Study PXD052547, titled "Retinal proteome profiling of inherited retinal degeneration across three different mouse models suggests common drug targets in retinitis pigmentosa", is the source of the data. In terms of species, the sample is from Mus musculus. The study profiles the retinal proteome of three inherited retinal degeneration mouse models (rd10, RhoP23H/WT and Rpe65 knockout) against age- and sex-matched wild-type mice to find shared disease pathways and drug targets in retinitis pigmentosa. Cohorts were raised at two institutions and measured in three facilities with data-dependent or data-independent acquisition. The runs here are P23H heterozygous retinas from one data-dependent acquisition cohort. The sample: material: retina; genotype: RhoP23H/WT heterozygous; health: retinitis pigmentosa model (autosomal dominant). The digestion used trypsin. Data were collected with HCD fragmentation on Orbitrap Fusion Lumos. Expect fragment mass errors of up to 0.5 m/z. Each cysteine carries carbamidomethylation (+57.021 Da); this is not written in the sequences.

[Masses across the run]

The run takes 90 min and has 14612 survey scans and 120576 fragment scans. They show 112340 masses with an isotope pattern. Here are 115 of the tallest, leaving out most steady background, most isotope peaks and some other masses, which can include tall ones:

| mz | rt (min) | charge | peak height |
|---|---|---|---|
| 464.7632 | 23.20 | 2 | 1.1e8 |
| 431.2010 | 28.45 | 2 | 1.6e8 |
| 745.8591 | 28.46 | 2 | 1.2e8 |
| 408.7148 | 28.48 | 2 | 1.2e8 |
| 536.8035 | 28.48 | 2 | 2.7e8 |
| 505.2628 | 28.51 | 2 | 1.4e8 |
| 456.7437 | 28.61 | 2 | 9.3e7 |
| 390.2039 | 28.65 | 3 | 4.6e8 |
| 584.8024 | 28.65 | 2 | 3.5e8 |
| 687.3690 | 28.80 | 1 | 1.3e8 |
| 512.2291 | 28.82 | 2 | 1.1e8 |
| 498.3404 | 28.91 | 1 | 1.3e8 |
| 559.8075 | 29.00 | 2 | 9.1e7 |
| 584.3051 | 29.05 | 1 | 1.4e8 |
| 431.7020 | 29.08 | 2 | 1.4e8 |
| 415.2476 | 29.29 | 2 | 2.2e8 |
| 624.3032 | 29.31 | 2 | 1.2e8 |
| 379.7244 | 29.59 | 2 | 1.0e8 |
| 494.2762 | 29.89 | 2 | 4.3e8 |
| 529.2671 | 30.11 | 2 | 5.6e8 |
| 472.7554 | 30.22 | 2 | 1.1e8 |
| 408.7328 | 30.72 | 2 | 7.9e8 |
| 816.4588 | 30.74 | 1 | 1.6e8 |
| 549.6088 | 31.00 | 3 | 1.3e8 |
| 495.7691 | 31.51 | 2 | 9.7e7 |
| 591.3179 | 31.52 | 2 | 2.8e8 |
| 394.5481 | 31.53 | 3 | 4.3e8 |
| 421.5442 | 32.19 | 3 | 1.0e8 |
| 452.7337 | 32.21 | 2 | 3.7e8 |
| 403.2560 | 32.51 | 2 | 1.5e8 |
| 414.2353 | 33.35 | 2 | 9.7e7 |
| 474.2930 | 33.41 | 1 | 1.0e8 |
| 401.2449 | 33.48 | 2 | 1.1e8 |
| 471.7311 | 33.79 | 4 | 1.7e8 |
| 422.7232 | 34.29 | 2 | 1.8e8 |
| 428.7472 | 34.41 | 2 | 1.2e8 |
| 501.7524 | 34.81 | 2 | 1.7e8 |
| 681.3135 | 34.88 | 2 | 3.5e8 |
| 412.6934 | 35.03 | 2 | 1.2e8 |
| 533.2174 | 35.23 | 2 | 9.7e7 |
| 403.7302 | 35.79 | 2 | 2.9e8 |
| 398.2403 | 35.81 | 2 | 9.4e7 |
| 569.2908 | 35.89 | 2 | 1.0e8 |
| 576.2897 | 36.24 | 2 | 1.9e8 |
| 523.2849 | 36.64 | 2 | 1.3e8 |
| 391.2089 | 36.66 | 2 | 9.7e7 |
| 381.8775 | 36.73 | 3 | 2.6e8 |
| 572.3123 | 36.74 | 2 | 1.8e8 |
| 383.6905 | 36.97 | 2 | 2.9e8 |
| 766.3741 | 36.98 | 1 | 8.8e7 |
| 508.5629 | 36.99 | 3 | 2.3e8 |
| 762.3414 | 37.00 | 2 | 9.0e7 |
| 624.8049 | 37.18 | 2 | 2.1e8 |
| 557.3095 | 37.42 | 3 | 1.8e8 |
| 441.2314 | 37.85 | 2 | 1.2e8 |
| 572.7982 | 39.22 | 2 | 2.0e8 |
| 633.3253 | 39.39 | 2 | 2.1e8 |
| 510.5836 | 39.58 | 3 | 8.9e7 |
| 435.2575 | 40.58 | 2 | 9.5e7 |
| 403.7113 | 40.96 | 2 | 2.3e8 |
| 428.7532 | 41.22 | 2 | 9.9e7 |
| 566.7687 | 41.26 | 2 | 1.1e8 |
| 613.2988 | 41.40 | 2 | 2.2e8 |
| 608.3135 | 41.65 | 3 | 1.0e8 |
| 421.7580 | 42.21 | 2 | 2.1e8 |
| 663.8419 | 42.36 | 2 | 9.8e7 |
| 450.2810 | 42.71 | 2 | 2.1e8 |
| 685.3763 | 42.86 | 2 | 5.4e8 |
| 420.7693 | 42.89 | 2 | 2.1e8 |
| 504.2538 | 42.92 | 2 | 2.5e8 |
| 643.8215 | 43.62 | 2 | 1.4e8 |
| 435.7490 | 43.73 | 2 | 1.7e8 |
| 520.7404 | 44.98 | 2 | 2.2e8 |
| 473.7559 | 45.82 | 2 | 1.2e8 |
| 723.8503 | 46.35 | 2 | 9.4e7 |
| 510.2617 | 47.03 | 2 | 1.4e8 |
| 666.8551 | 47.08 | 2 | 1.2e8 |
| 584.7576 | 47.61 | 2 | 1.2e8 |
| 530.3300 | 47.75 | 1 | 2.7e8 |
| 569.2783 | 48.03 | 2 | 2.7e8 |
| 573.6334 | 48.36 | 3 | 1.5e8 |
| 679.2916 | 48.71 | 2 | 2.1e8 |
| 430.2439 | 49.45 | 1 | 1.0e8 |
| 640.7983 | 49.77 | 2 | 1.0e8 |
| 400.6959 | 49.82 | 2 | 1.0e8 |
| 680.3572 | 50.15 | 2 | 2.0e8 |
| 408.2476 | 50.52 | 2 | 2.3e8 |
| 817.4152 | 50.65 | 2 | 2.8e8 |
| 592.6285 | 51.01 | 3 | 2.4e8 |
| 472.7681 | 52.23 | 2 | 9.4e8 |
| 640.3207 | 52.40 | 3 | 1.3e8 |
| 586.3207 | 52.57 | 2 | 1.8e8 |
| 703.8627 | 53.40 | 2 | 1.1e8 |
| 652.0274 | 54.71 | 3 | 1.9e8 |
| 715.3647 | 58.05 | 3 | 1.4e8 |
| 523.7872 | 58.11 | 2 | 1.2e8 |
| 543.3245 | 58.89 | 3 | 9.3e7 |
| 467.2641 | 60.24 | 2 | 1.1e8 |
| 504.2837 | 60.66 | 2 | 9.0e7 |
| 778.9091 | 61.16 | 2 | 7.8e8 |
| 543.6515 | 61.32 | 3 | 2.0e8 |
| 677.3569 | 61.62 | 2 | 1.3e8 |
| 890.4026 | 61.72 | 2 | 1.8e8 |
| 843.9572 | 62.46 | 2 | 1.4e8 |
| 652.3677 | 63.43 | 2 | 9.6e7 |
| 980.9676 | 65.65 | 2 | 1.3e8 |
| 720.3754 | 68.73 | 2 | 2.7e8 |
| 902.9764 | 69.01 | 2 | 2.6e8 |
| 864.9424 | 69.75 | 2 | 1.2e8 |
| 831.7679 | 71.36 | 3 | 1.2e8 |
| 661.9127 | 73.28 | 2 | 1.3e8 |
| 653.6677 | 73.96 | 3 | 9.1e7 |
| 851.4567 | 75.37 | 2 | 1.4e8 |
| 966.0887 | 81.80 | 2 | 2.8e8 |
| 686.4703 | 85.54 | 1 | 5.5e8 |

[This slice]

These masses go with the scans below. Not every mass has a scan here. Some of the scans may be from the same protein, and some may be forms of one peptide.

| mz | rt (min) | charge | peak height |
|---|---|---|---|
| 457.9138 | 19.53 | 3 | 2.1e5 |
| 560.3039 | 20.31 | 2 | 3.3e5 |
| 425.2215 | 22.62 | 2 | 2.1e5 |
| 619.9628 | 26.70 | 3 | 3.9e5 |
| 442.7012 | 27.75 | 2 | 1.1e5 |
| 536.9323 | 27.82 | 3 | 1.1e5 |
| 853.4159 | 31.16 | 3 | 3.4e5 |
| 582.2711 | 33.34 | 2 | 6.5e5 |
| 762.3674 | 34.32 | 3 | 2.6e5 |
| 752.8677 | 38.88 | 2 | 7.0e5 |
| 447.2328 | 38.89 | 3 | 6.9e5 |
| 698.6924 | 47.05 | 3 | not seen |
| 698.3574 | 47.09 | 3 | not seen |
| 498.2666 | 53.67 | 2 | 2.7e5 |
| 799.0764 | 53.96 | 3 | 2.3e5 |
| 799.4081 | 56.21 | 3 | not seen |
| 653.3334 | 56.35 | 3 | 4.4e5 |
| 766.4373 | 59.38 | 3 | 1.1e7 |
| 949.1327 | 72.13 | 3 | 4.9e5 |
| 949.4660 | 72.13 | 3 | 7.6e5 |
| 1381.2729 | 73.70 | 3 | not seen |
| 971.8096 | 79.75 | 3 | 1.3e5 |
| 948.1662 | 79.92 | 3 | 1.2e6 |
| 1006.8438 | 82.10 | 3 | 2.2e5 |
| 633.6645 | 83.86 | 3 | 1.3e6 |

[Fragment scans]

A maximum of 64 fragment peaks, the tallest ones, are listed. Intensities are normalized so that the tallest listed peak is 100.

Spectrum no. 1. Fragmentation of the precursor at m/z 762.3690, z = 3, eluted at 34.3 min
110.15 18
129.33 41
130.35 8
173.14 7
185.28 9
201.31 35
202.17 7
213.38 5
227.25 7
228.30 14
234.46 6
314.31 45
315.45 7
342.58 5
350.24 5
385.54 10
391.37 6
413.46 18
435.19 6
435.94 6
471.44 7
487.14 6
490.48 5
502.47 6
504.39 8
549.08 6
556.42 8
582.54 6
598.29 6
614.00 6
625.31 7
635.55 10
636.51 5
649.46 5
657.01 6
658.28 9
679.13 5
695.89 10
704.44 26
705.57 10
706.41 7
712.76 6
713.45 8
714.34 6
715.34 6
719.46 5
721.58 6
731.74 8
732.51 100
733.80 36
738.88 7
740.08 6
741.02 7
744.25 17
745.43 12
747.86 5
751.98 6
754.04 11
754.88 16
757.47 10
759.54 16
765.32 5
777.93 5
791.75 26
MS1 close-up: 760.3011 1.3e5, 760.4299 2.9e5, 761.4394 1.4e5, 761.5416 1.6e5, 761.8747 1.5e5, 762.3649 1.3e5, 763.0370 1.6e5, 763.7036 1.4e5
Peaks accounted for: y6 at 635.55, y7 at 732.51, y10++ at 556.42, y11++ at 614.00, y14++ at 791.75, y17+++ at 658.28, y18+++ at 695.89, b2 at 201.31, b3 at 314.31, b4 at 413.46, b6 at 704.44, imm(H) at 110.15, y6 M+1 at 636.51, b6 M+1 at 705.57
Plausible peptides:
- AEIVKYPEEDNQHPSSAQSR - 90%

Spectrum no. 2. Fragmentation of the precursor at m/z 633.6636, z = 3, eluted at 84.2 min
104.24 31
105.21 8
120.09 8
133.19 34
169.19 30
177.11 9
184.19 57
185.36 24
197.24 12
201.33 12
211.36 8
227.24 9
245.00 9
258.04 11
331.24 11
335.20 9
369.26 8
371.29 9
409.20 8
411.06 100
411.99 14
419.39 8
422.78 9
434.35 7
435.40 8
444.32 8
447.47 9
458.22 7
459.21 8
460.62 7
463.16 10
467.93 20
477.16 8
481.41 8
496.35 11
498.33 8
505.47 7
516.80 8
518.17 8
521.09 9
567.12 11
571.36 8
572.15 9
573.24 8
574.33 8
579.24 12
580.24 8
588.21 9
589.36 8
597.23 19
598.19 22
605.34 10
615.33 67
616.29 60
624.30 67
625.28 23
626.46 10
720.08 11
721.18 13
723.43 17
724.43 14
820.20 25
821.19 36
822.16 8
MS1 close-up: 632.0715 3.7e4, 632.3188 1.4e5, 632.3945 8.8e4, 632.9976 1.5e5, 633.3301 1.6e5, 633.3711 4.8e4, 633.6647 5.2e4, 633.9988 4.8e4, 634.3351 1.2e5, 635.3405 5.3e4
Peaks accounted for: none
Plausible peptides: not identified

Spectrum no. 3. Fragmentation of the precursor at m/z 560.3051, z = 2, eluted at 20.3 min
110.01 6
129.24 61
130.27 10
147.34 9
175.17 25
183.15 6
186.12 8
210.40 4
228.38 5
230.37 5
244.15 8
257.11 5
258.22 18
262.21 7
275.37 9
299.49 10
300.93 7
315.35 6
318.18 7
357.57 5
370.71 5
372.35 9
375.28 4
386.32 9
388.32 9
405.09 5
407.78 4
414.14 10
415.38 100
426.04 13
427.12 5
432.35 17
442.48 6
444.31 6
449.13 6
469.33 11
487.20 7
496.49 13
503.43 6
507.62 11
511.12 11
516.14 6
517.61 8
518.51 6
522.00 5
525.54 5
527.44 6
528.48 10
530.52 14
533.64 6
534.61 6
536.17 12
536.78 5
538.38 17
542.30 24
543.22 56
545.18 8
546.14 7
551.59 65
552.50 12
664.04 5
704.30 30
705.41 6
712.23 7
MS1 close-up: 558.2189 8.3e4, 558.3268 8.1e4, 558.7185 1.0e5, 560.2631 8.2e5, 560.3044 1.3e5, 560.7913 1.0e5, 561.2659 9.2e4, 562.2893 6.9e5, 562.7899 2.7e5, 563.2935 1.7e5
Peaks accounted for: y2 at 275.37, y4 at 449.13, y5 at 536.17, y7 at 704.30, y10++ at 496.49, b3 at 315.35, a4 at 388.32, y1-H2O or y2-H2O++ at 129.24, prec-H2O++ at 551.59, y7 M+1 at 705.41
Plausible peptides:
- KVSTPASSSQK - 99%

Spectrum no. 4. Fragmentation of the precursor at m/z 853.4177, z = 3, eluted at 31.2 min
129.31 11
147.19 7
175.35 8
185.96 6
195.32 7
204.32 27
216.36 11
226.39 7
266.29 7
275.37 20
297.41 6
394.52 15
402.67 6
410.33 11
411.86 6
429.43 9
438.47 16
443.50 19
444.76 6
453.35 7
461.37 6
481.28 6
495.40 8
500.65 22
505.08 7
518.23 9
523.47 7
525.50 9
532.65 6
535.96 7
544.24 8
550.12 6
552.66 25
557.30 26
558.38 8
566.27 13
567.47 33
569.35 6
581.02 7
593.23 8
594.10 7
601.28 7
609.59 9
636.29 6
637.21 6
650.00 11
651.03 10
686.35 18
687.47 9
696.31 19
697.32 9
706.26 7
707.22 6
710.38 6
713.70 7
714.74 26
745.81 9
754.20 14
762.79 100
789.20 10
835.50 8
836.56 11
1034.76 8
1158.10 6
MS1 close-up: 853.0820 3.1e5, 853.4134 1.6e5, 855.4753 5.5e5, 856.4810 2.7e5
Peaks accounted for: y1 at 147.19, y2 at 204.32, y3 at 275.37, y5 at 443.50, y6 at 500.65, y8 at 686.35, y16++ at 762.79, b4 at 438.47, b5 at 567.47, b6 at 696.31, b8++ at 461.37, b9 at 1034.76, b9++ at 518.23, b13++ at 714.74, y1-H2O at 129.31, b2-H2O at 226.39, a2 at 216.36, a4 at 410.33, y12++ or b10++ at 566.27, y8 M+1 at 687.47, b6 M+1 at 697.32
Plausible peptides:
- NEGHEEKPLPPAQSQTQEGGPAAGK as its M+1 isotope - 85%

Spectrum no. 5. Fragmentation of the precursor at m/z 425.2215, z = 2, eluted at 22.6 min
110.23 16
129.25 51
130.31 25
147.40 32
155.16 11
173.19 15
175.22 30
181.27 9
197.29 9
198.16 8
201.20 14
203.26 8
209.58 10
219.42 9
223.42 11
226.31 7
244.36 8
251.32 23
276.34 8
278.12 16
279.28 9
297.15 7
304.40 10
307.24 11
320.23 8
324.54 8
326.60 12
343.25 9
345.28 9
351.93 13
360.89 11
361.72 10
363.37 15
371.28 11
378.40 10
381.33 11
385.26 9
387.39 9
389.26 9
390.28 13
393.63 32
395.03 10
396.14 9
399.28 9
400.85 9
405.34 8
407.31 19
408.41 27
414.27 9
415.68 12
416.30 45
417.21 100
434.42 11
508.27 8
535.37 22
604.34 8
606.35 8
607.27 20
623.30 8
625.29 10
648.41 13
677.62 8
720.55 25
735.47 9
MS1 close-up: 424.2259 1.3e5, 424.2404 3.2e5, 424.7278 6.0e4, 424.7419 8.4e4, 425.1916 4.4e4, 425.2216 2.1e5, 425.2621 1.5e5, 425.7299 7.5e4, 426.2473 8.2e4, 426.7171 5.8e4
Peaks accounted for: y1 at 147.40, y2 at 276.34, y3 at 363.37, y4 at 434.42, y5 at 535.37, y1-H2O at 129.25, b3-H2O at 297.15, b4-NH3 at 399.28
Plausible peptides:
- QSVTASEK - 99%

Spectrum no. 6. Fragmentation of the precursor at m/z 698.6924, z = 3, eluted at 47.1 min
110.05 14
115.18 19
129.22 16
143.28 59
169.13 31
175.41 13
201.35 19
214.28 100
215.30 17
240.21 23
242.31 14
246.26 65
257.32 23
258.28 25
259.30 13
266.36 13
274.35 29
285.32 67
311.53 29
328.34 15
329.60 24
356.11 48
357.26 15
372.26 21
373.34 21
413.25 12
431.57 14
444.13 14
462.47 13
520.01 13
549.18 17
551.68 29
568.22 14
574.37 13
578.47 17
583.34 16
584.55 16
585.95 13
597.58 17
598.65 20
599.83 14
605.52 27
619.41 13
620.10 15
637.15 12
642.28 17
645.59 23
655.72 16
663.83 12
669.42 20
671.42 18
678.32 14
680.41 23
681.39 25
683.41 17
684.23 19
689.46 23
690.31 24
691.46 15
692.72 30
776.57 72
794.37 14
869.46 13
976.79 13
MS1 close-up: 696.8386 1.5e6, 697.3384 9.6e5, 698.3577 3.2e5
Peaks accounted for: y1 at 175.41, y5 at 578.47, y12++ at 605.52, y13++ at 683.41, y15++ at 776.57, b2 at 143.28, b3 at 214.28, b4 at 285.32, b5 at 356.11, b12++ at 520.01, b15++ at 645.59, a2 at 115.18, prec-H2O+++ at 692.72, b5 M+1 at 357.26
Plausible peptides:
- AAAAAADGERPGPGPLLVGCSR as its M+1 isotope - 90%

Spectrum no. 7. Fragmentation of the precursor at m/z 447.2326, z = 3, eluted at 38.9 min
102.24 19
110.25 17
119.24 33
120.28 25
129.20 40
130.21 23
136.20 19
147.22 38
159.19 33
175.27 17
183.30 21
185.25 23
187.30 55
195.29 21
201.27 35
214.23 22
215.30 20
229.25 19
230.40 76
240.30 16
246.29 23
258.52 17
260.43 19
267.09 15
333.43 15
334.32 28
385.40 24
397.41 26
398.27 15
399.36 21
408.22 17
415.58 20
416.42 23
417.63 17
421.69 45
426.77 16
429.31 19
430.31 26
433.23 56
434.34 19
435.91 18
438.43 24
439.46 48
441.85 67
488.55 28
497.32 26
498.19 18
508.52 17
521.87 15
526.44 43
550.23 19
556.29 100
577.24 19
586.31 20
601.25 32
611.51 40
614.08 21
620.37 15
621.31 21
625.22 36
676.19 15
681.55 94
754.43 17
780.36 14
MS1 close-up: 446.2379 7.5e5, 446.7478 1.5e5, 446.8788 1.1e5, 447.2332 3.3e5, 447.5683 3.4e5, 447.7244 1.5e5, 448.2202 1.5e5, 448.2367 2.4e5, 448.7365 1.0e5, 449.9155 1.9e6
Peaks accounted for: y1 at 147.22, y2 at 260.43, y3 at 397.41, y4 at 526.44, y6 at 754.43, y7++ at 441.85, b5 at 586.31, y1-H2O at 129.20, a4 at 430.31, imm(H) at 110.25
Plausible peptides:
- TQVEQEVEHLK - 99%

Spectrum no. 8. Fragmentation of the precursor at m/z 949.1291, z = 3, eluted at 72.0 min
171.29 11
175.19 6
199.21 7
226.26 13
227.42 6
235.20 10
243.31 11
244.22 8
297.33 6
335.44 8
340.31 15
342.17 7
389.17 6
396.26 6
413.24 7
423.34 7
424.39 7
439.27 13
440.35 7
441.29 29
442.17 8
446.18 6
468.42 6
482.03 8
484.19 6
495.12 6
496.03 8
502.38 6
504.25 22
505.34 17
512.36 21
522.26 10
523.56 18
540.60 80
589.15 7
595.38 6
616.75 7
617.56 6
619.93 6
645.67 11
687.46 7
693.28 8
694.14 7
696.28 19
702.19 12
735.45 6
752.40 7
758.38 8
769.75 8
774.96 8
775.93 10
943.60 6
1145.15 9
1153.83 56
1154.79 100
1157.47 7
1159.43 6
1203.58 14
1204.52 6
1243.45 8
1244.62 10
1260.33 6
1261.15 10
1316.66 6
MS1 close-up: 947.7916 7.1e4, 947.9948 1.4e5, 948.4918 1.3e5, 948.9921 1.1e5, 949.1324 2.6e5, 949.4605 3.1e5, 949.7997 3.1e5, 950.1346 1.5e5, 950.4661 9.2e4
Peaks accounted for: y1 at 175.19, y3 at 482.03, y4 at 595.38, y5 at 758.38, y10 at 1243.45, y19++ at 1153.83, y19+++ at 769.75, y20++ at 1203.58, y21++ at 1260.33, b2 at 199.21, b4 at 441.29, b5 at 540.60, b12++ at 696.28, b13++ at 752.40, b4-H2O at 423.34, a4 at 413.24, a5 at 512.36, b5-H2O or b9++ at 522.26, b4 M+1 at 442.17
Plausible peptides:
- TPQNVPYQDLPHLVNADGQYLFCR - 99%

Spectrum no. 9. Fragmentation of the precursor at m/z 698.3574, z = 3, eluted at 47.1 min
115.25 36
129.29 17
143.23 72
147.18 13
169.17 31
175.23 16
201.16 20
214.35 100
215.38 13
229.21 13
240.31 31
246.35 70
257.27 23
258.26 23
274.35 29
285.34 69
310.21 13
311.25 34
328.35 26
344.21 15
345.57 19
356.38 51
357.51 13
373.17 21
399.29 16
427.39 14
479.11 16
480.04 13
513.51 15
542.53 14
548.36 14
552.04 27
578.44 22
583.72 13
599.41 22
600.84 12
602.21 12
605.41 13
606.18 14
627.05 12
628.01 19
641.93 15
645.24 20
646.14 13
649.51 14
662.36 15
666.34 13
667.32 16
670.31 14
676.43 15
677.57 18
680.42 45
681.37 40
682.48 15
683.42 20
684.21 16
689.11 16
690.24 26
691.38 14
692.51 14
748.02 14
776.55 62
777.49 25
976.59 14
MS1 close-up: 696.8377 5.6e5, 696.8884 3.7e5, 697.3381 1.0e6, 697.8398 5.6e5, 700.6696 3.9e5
Peaks accounted for: y1 at 175.23, y4++ at 240.31, y5 at 578.44, y12++ at 605.41, y14++ at 748.02, y15++ at 776.55, b2 at 143.23, b3 at 214.35, b4 at 285.34, b5 at 356.38, b6 at 427.39, b7 at 542.53, b8 at 599.41, a2 at 115.25, a4 at 257.27, a5 at 328.35, b5 M+1 at 357.51
Plausible peptides:
- AAAAAADGERPGPGPLLVGCSR - 99%

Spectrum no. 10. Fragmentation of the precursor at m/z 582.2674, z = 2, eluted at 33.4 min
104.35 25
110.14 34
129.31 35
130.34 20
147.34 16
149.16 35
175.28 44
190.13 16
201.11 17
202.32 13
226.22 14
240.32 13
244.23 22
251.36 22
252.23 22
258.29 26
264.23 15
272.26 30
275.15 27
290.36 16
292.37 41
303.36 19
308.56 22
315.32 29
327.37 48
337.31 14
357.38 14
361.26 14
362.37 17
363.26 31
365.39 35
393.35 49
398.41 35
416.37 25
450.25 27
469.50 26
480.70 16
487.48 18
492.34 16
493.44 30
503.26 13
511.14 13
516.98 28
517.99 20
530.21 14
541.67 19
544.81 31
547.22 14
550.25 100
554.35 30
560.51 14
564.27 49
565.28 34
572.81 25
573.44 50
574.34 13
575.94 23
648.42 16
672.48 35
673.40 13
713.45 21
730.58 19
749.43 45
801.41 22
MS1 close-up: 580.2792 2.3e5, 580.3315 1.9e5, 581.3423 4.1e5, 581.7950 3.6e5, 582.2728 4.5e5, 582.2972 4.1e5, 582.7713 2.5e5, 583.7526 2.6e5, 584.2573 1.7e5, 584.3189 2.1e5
Peaks accounted for: y1 at 175.28, y2 at 303.36, y3 at 416.37, y5 at 672.48, y6 at 801.41, y8++ at 516.98, b3 at 363.26, b4 at 492.34, y3-H2O at 398.41, a2 at 264.23, prec-H2O++ at 573.44, y5 M+1 at 673.40
Plausible peptides:
- MCAEQQLQR - 99%

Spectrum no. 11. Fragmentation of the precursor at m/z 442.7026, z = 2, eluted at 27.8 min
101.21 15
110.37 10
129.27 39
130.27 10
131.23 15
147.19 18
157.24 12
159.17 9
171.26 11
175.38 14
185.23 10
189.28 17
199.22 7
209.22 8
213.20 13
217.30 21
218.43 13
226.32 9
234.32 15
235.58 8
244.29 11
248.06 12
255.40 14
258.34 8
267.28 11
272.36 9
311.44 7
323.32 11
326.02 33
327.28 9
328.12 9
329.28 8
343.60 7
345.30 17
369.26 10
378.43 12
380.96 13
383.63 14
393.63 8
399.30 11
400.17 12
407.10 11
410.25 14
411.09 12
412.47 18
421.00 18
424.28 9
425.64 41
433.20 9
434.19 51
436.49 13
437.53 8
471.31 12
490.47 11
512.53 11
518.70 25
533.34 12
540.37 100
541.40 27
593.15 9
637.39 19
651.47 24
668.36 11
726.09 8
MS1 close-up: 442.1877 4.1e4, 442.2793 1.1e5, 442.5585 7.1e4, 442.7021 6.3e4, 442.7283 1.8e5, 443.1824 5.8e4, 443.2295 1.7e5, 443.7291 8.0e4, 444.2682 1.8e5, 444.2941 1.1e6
Peaks accounted for: y1 at 147.19, y4 at 540.37, y5 at 668.36, y6++ at 378.43, b2 at 217.30, b3 at 345.30, b5 at 637.39, y1-H2O at 129.27, y5-NH3 at 651.47, y5-H2O++ at 326.02, b2-H2O at 199.22, b3-H2O at 327.28, a2 at 189.28, prec-H2O++ at 434.19, y4 M+1 at 541.40
Plausible peptides:
- ESQEYTK - 99%

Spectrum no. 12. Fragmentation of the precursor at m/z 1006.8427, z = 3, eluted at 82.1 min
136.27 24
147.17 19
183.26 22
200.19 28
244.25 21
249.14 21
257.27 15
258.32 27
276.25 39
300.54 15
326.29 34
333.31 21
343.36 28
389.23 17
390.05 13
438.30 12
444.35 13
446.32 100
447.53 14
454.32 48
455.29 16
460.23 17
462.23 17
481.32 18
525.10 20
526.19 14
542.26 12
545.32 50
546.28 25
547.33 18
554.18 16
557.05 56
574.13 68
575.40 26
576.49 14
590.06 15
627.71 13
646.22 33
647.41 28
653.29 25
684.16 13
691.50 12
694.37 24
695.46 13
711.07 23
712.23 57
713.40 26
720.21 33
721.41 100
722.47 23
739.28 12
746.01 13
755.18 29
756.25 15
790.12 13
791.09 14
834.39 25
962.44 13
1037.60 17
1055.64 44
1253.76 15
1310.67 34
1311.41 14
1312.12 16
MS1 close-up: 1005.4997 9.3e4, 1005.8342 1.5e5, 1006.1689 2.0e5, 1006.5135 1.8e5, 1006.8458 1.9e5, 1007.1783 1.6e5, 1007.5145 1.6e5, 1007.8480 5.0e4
Peaks accounted for: y1 at 147.17, y2 at 276.25, y3 at 389.23, y4 at 446.32, y5 at 574.13, y6 at 721.41, y7 at 834.39, y8 at 962.44, y10 at 1253.76, y11 at 1310.67, y12++ at 720.21, b4 at 462.23, b5 at 575.40, b6 at 712.23, b9 at 1055.64, b6-H2O at 694.37, b9-H2O at 1037.60, b13-H2O++ at 746.01, a2 at 249.14, imm(Y) at 136.27, b6-H2O M+1 at 695.46, b6 M+1 at 713.40, y6 M+1 at 722.47
Plausible peptides:
- EFANIHPFVPLDQAQGYQQLFQGLEK as its M+1 isotope - 55%
- EFANIHPFVPLDQAQ[Deamidated]GYQQLFQGLEK - 15%
- EFANIHPFVPLDQ[Deamidated]AQGYQQLFQGLEK - 10%
- EFANIHPFVPLDQAQGYQ[Deamidated]QLFQGLEK - 5%

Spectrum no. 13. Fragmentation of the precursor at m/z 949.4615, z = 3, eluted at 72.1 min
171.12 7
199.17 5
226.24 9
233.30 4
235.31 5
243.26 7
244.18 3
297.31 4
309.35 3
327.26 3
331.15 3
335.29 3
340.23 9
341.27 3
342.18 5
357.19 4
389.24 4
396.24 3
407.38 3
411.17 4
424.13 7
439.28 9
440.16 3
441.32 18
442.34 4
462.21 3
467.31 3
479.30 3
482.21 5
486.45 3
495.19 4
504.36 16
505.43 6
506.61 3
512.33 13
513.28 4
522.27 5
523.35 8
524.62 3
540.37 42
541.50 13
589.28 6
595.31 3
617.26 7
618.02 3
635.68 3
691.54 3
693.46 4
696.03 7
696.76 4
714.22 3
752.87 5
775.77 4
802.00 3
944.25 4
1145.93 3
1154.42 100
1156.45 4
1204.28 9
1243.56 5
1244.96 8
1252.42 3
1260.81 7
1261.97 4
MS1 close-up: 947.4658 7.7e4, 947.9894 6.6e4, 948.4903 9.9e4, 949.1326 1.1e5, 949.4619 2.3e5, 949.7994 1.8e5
Compared with scan 8, the neutral mass is about 1.00 Da heavier. The peaks in common include that scan's b2, b4, b5, b12++, y3, y4 and y21++.
Peaks accounted for: y2 at 335.29, y3 at 482.21, y4 at 595.31, y10 at 1244.96, y19++ at 1154.42, y21++ at 1260.81, b2 at 199.17, b3 at 327.26, b4 at 441.32, b5 at 540.37, b12++ at 696.03, b14++ at 802.00, b5-NH3 at 523.35, a2 at 171.12, a5 at 512.33, b4 M+1 at 442.34, b5 M+1 at 541.50
Plausible peptides:
- TPQNVPYQDLPHLVNADGQ[Deamidated]YLFCR - 55%
- TPQNVPYQDLPHLVN[Deamidated]ADGQYLFCR - 20%
- TPQNVPYQDLPHLVNADGQYLFCR as its M+1 isotope - 10%

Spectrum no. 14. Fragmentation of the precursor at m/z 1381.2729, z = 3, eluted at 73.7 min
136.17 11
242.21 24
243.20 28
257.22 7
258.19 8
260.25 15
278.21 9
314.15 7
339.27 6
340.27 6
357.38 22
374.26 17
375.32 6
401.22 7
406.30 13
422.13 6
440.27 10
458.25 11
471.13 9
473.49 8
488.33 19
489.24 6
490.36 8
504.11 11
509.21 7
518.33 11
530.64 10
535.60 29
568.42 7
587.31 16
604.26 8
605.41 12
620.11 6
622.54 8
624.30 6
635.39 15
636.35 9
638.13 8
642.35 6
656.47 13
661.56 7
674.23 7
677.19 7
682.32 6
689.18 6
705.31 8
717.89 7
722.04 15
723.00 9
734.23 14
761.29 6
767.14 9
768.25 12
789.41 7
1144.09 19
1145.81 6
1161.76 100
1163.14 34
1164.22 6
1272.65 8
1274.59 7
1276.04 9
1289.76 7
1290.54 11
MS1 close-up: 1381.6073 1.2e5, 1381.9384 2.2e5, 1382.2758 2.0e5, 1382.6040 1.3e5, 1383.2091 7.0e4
Peaks accounted for: y2 at 260.25, y3 at 374.26, y4 at 488.33, y5 at 635.39, y11 at 1161.76, y12 at 1289.76, b2 at 278.21, b3 at 406.30, y2-H2O at 242.21, y2-NH3 at 243.20, y6-NH3 at 705.31, y12-NH3 at 1272.65, b4-NH3 at 518.33, b5-H2O at 604.26, imm(Y) at 136.17, y3 M+1 at 375.32, y4 M+1 at 489.24
Plausible peptides:
- YNQESYGSSGGYSQQANLGPTSDEFGQQPSGPTSFNNQI - 90%

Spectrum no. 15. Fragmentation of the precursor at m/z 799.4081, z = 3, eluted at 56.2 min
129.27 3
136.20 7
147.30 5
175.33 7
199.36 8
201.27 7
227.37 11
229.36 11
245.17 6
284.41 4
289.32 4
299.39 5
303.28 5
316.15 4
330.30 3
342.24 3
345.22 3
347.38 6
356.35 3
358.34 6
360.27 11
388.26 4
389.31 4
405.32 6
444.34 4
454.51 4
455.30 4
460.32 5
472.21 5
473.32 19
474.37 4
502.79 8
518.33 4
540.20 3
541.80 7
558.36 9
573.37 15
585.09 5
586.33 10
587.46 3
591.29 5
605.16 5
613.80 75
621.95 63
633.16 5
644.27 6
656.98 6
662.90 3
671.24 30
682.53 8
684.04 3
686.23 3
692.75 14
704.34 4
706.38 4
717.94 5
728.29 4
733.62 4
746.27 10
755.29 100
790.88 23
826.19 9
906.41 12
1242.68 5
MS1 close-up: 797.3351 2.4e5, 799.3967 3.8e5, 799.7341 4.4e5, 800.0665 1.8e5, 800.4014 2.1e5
Peaks accounted for: y1 at 175.33, y3 at 389.31, y6 at 682.53, y11++ at 585.09, y12++ at 613.80, y13++ at 671.24, y15++ at 755.29, y16++ at 790.88, y17++ at 826.19, b2 at 229.36, b3 at 358.34, b4 at 473.32, a2 at 201.27, a3 at 330.30, a5 at 558.36, b5 or b11++ at 586.33, b6 or y15-H2O++ at 746.27, y18++ or b18++ at 906.41, b4 M+1 at 474.37
Plausible peptides:
- LDEDLCAAPAN[Deamidated]GGSVSRPPVTLR - 90%

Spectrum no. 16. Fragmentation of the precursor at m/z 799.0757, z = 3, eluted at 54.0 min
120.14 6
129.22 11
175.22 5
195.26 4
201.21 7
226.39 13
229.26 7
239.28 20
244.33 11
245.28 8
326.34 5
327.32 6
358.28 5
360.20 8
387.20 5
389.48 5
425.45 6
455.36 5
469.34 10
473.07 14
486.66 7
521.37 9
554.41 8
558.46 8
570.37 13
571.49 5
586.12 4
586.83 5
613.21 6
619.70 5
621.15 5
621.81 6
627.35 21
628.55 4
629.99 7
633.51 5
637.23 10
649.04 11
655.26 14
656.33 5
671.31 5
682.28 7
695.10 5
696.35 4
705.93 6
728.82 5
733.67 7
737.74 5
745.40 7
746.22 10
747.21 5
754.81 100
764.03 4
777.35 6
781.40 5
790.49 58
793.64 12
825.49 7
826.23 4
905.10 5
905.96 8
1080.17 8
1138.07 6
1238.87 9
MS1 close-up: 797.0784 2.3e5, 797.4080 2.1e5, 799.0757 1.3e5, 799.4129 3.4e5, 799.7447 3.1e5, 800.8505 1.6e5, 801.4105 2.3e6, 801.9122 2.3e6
Relative to scan 15, this peptide measures about 1.00 Da lighter. The peaks in common include scan 15's b2, b3, b4, y1, y6 and y15++.
Peaks accounted for: y1 at 175.22, y3++ at 195.26, y6 at 682.28, y14++ at 705.93, y15++ at 754.81, y17++ at 825.49, b2 at 229.26, b3 at 358.28, b4 at 473.07, b6 at 746.22, a2 at 201.21, b18++ or y18++ at 905.96, b6 M+1 at 747.21
Plausible peptides:
- LDEDLCAAPANGGSVSRPPVTLR - 99%

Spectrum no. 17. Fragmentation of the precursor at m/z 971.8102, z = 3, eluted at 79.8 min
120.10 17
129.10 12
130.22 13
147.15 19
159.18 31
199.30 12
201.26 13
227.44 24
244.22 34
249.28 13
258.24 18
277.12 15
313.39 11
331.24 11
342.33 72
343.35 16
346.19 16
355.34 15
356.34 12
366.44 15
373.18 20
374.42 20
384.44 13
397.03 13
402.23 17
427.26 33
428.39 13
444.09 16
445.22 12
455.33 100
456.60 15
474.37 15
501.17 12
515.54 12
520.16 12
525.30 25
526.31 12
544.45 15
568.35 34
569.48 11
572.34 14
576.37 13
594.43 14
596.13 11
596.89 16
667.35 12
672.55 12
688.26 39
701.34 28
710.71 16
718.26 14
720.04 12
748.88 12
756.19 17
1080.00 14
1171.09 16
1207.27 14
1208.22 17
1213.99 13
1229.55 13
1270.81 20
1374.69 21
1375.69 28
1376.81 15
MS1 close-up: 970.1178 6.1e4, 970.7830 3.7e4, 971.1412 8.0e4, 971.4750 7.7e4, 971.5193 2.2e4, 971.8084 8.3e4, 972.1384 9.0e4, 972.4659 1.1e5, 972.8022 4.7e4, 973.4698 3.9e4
Peaks accounted for: none
Plausible peptides: none found

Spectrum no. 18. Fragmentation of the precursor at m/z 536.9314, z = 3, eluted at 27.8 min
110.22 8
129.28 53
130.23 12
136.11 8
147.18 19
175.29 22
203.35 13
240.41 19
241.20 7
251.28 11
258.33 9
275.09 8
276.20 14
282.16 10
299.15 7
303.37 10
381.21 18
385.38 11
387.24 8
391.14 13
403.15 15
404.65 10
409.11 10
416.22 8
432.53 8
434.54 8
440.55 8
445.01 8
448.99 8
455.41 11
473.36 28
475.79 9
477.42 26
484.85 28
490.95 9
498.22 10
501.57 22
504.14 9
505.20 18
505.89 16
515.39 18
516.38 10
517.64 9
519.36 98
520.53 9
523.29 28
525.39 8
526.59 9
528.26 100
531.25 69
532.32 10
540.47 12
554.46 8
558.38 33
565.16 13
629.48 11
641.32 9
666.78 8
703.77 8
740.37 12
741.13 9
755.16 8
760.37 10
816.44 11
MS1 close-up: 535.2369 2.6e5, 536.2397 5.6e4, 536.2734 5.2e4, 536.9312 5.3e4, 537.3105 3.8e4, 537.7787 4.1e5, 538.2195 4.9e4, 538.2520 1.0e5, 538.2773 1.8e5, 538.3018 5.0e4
Peaks accounted for: y1 at 147.18, y3 at 275.09, b4-H2O at 387.24, b12-H2O++ at 558.38, y10++ or b8++ at 403.15
Plausible peptides:
- MADSSGRVGKSGGSGAGK - 90%

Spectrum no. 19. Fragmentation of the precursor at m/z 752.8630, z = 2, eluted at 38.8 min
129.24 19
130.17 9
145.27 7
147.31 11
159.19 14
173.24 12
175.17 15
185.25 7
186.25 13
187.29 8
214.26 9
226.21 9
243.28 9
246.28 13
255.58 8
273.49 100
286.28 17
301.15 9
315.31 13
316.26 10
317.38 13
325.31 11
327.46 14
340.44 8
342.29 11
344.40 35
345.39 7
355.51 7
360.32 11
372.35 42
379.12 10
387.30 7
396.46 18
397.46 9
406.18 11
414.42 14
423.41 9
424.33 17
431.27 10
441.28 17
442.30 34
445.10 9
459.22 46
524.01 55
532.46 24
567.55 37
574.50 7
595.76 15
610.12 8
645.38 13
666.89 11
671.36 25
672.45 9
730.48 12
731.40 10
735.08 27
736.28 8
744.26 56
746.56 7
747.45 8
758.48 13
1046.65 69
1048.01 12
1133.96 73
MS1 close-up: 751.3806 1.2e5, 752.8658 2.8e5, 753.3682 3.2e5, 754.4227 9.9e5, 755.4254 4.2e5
Peaks accounted for: y1 at 175.17, y2 at 246.28, y3 at 317.38, y5 at 532.46, y6 at 645.38, y10 at 1046.65, y10++ at 524.01, y11 at 1133.96, y11++ at 567.55, b2 at 159.19, b3 at 273.49, b4 at 372.35, b5 at 459.22, b4-NH3 at 355.51, b5-H2O at 441.28, b5-NH3 at 442.30, a4 at 344.40, a5 at 431.27, prec-H2O++ at 744.26
Plausible peptides:
- TGNVSPSGCLSQAAR - 99%

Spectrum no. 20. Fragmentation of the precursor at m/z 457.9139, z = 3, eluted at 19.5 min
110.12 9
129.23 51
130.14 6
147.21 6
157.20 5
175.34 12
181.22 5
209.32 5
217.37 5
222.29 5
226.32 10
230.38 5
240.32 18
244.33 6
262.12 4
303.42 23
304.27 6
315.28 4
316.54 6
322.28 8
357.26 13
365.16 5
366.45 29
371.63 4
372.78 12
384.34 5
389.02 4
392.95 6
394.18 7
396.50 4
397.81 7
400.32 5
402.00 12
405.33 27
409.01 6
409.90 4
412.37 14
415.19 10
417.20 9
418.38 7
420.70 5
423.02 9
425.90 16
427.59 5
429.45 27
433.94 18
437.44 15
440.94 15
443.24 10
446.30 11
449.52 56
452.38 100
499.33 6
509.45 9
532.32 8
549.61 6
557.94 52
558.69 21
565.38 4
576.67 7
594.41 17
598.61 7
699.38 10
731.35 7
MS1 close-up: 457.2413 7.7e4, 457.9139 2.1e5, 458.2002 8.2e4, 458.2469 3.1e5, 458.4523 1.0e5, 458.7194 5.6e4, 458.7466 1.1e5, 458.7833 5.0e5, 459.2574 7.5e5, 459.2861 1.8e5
Peaks accounted for: y1 at 175.34, y2 at 303.42, y4 at 532.32, y8++ at 509.45, y9++ at 557.94, y10+++ at 415.19, b7++ at 420.70
Plausible peptides:
- EKPKEEVNDKR - 95%

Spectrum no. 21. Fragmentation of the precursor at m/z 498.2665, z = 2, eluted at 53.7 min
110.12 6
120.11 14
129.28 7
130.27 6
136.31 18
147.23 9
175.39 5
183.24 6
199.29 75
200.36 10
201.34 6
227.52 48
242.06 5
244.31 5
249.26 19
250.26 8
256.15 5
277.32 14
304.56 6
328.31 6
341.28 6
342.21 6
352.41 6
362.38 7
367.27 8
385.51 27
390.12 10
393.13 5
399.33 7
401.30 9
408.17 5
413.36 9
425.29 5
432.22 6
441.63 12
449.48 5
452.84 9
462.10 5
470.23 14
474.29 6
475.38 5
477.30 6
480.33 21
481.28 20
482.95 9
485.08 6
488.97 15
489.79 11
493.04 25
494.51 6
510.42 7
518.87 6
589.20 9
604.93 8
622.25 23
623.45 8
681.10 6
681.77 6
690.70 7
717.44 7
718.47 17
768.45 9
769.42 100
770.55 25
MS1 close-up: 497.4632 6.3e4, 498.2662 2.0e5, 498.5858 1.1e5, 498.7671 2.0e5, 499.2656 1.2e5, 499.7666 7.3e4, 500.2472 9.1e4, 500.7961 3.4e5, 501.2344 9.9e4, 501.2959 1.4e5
Peaks accounted for: y1 at 147.23, y3 at 362.38, y5 at 622.25, y6 at 769.42, y6++ at 385.51, b2 at 227.52, a2 at 199.29, imm(F) at 120.11, y5 M+1 at 623.45, y6 M+1 at 770.55
Plausible peptides:
- LLFEMQSK - 99%

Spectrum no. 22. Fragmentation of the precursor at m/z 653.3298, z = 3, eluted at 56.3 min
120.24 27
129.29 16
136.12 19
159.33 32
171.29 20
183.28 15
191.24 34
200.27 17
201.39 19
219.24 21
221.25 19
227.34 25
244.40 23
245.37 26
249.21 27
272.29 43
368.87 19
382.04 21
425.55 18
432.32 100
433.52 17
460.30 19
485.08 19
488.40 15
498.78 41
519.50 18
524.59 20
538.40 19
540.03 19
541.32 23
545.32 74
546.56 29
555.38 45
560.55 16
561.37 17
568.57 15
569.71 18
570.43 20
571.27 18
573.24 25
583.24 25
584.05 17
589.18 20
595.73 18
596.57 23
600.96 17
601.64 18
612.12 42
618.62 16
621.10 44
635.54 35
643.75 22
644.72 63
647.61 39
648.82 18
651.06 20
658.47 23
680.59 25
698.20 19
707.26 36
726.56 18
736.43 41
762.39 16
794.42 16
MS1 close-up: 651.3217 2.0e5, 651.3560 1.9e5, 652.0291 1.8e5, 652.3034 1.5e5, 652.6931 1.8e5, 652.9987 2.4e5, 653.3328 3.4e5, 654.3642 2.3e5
Peaks accounted for: none
Plausible peptides: unknown

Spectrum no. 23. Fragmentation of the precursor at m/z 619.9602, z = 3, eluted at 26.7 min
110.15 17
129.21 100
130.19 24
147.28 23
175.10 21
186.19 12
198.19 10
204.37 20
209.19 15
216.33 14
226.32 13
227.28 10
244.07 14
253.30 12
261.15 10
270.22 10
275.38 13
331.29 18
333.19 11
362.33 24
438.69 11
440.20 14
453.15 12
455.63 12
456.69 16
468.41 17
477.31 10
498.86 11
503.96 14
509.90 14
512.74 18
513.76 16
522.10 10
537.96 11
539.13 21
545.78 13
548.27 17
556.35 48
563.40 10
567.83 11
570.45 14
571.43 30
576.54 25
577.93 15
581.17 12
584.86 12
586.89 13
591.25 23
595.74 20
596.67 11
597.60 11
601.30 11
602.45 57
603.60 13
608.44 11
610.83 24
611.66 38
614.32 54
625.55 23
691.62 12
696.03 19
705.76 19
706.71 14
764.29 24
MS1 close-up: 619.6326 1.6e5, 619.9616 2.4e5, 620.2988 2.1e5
Peaks accounted for: y1 at 147.28, y2 at 204.37, y3 at 275.38, y4 at 362.33, y5 at 477.31, y13++ at 696.03, b2 at 216.33, b3 at 331.29, b4 at 468.41, b12++ at 691.62, y1-H2O at 129.21, b2-H2O at 198.19, y6 or y16+++ at 591.25, prec-H2O+++ at 614.32, imm(H) at 110.15
Plausible peptides:
- SKDHAEDKLQN[Deamidated]NDSAGK - 65%
- SKDHAEDKLQ[Deamidated]NNDSAGK - 20%
- SKDHAEDKLQNN[Deamidated]DSAGK - 10%
The peaks do not settle the modification site.

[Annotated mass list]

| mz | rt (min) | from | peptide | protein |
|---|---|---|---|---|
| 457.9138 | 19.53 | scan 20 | EKPKEEVNDKR | Bmi1 |
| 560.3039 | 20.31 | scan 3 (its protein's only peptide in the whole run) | KVSTPASSSQK | Vps72 (rests on one peptide) |
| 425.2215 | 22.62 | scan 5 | QSVTASEK | Tnfaip3 |
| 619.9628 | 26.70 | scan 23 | SKDHAEDKLQN[Deamidated]NDSAGK (site uncertain) | Srsf4 |
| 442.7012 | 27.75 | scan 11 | ESQEYTK | Phax |
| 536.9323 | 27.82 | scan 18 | MADSSGRVGKSGGSGAGK | Pfdn2 |
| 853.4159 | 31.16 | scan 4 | NEGHEEKPLPPAQSQTQEGGPAAGK as its M+1 isotope | Map6 |
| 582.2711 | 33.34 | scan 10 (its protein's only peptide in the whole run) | MCAEQQLQR | Traf3ip3 (rests on one peptide) |
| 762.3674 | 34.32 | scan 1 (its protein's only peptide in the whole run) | AEIVKYPEEDNQHPSSAQSR | Rab28 (rests on one peptide) |
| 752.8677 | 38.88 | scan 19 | TGNVSPSGCLSQAAR | Tnfaip3 |
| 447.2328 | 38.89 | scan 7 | TQVEQEVEHLK | Optn |
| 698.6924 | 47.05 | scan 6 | AAAAAADGERPGPGPLLVGCSR as its M+1 isotope | Fxr2 |
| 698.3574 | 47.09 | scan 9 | AAAAAADGERPGPGPLLVGCSR | Fxr2 |
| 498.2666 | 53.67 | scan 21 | LLFEMQSK | Optn |
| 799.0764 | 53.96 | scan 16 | LDEDLCAAPANGGSVSRPPVTLR | Pcbp4 |
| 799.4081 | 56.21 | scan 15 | LDEDLCAAPAN[Deamidated]GGSVSRPPVTLR | Pcbp4 |
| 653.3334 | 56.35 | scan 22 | unassigned | - |
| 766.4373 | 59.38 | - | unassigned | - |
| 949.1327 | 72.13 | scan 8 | TPQNVPYQDLPHLVNADGQYLFCR | Mgll |
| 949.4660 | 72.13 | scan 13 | TPQNVPYQDLPHLVNADGQ[Deamidated]YLFCR (modification uncertain) | Mgll |
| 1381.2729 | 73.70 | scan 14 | YNQESYGSSGGYSQQANLGPTSDEFGQQPSGPTSFNNQI | Synpr (or a close relative) |
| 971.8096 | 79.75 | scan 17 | unassigned | - |
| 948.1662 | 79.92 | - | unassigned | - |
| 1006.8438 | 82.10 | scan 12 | EFANIHPFVPLDQAQGYQQLFQGLEK as its M+1 isotope (modification uncertain) | Gldc |
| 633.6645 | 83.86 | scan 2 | unassigned | - |

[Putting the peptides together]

- Scans 5 and 19: 2 peptides of Tumor necrosis factor alpha-induced protein 3 (Tnfaip3, Q60769). These scans cover residues 567-581 and 621-628 of its 775 residues.
- Scans 7 and 21: 2 peptides of Optineurin (Optn, Q8K3K8). These scans cover residues 84-91 and 144-154 of its 584 residues.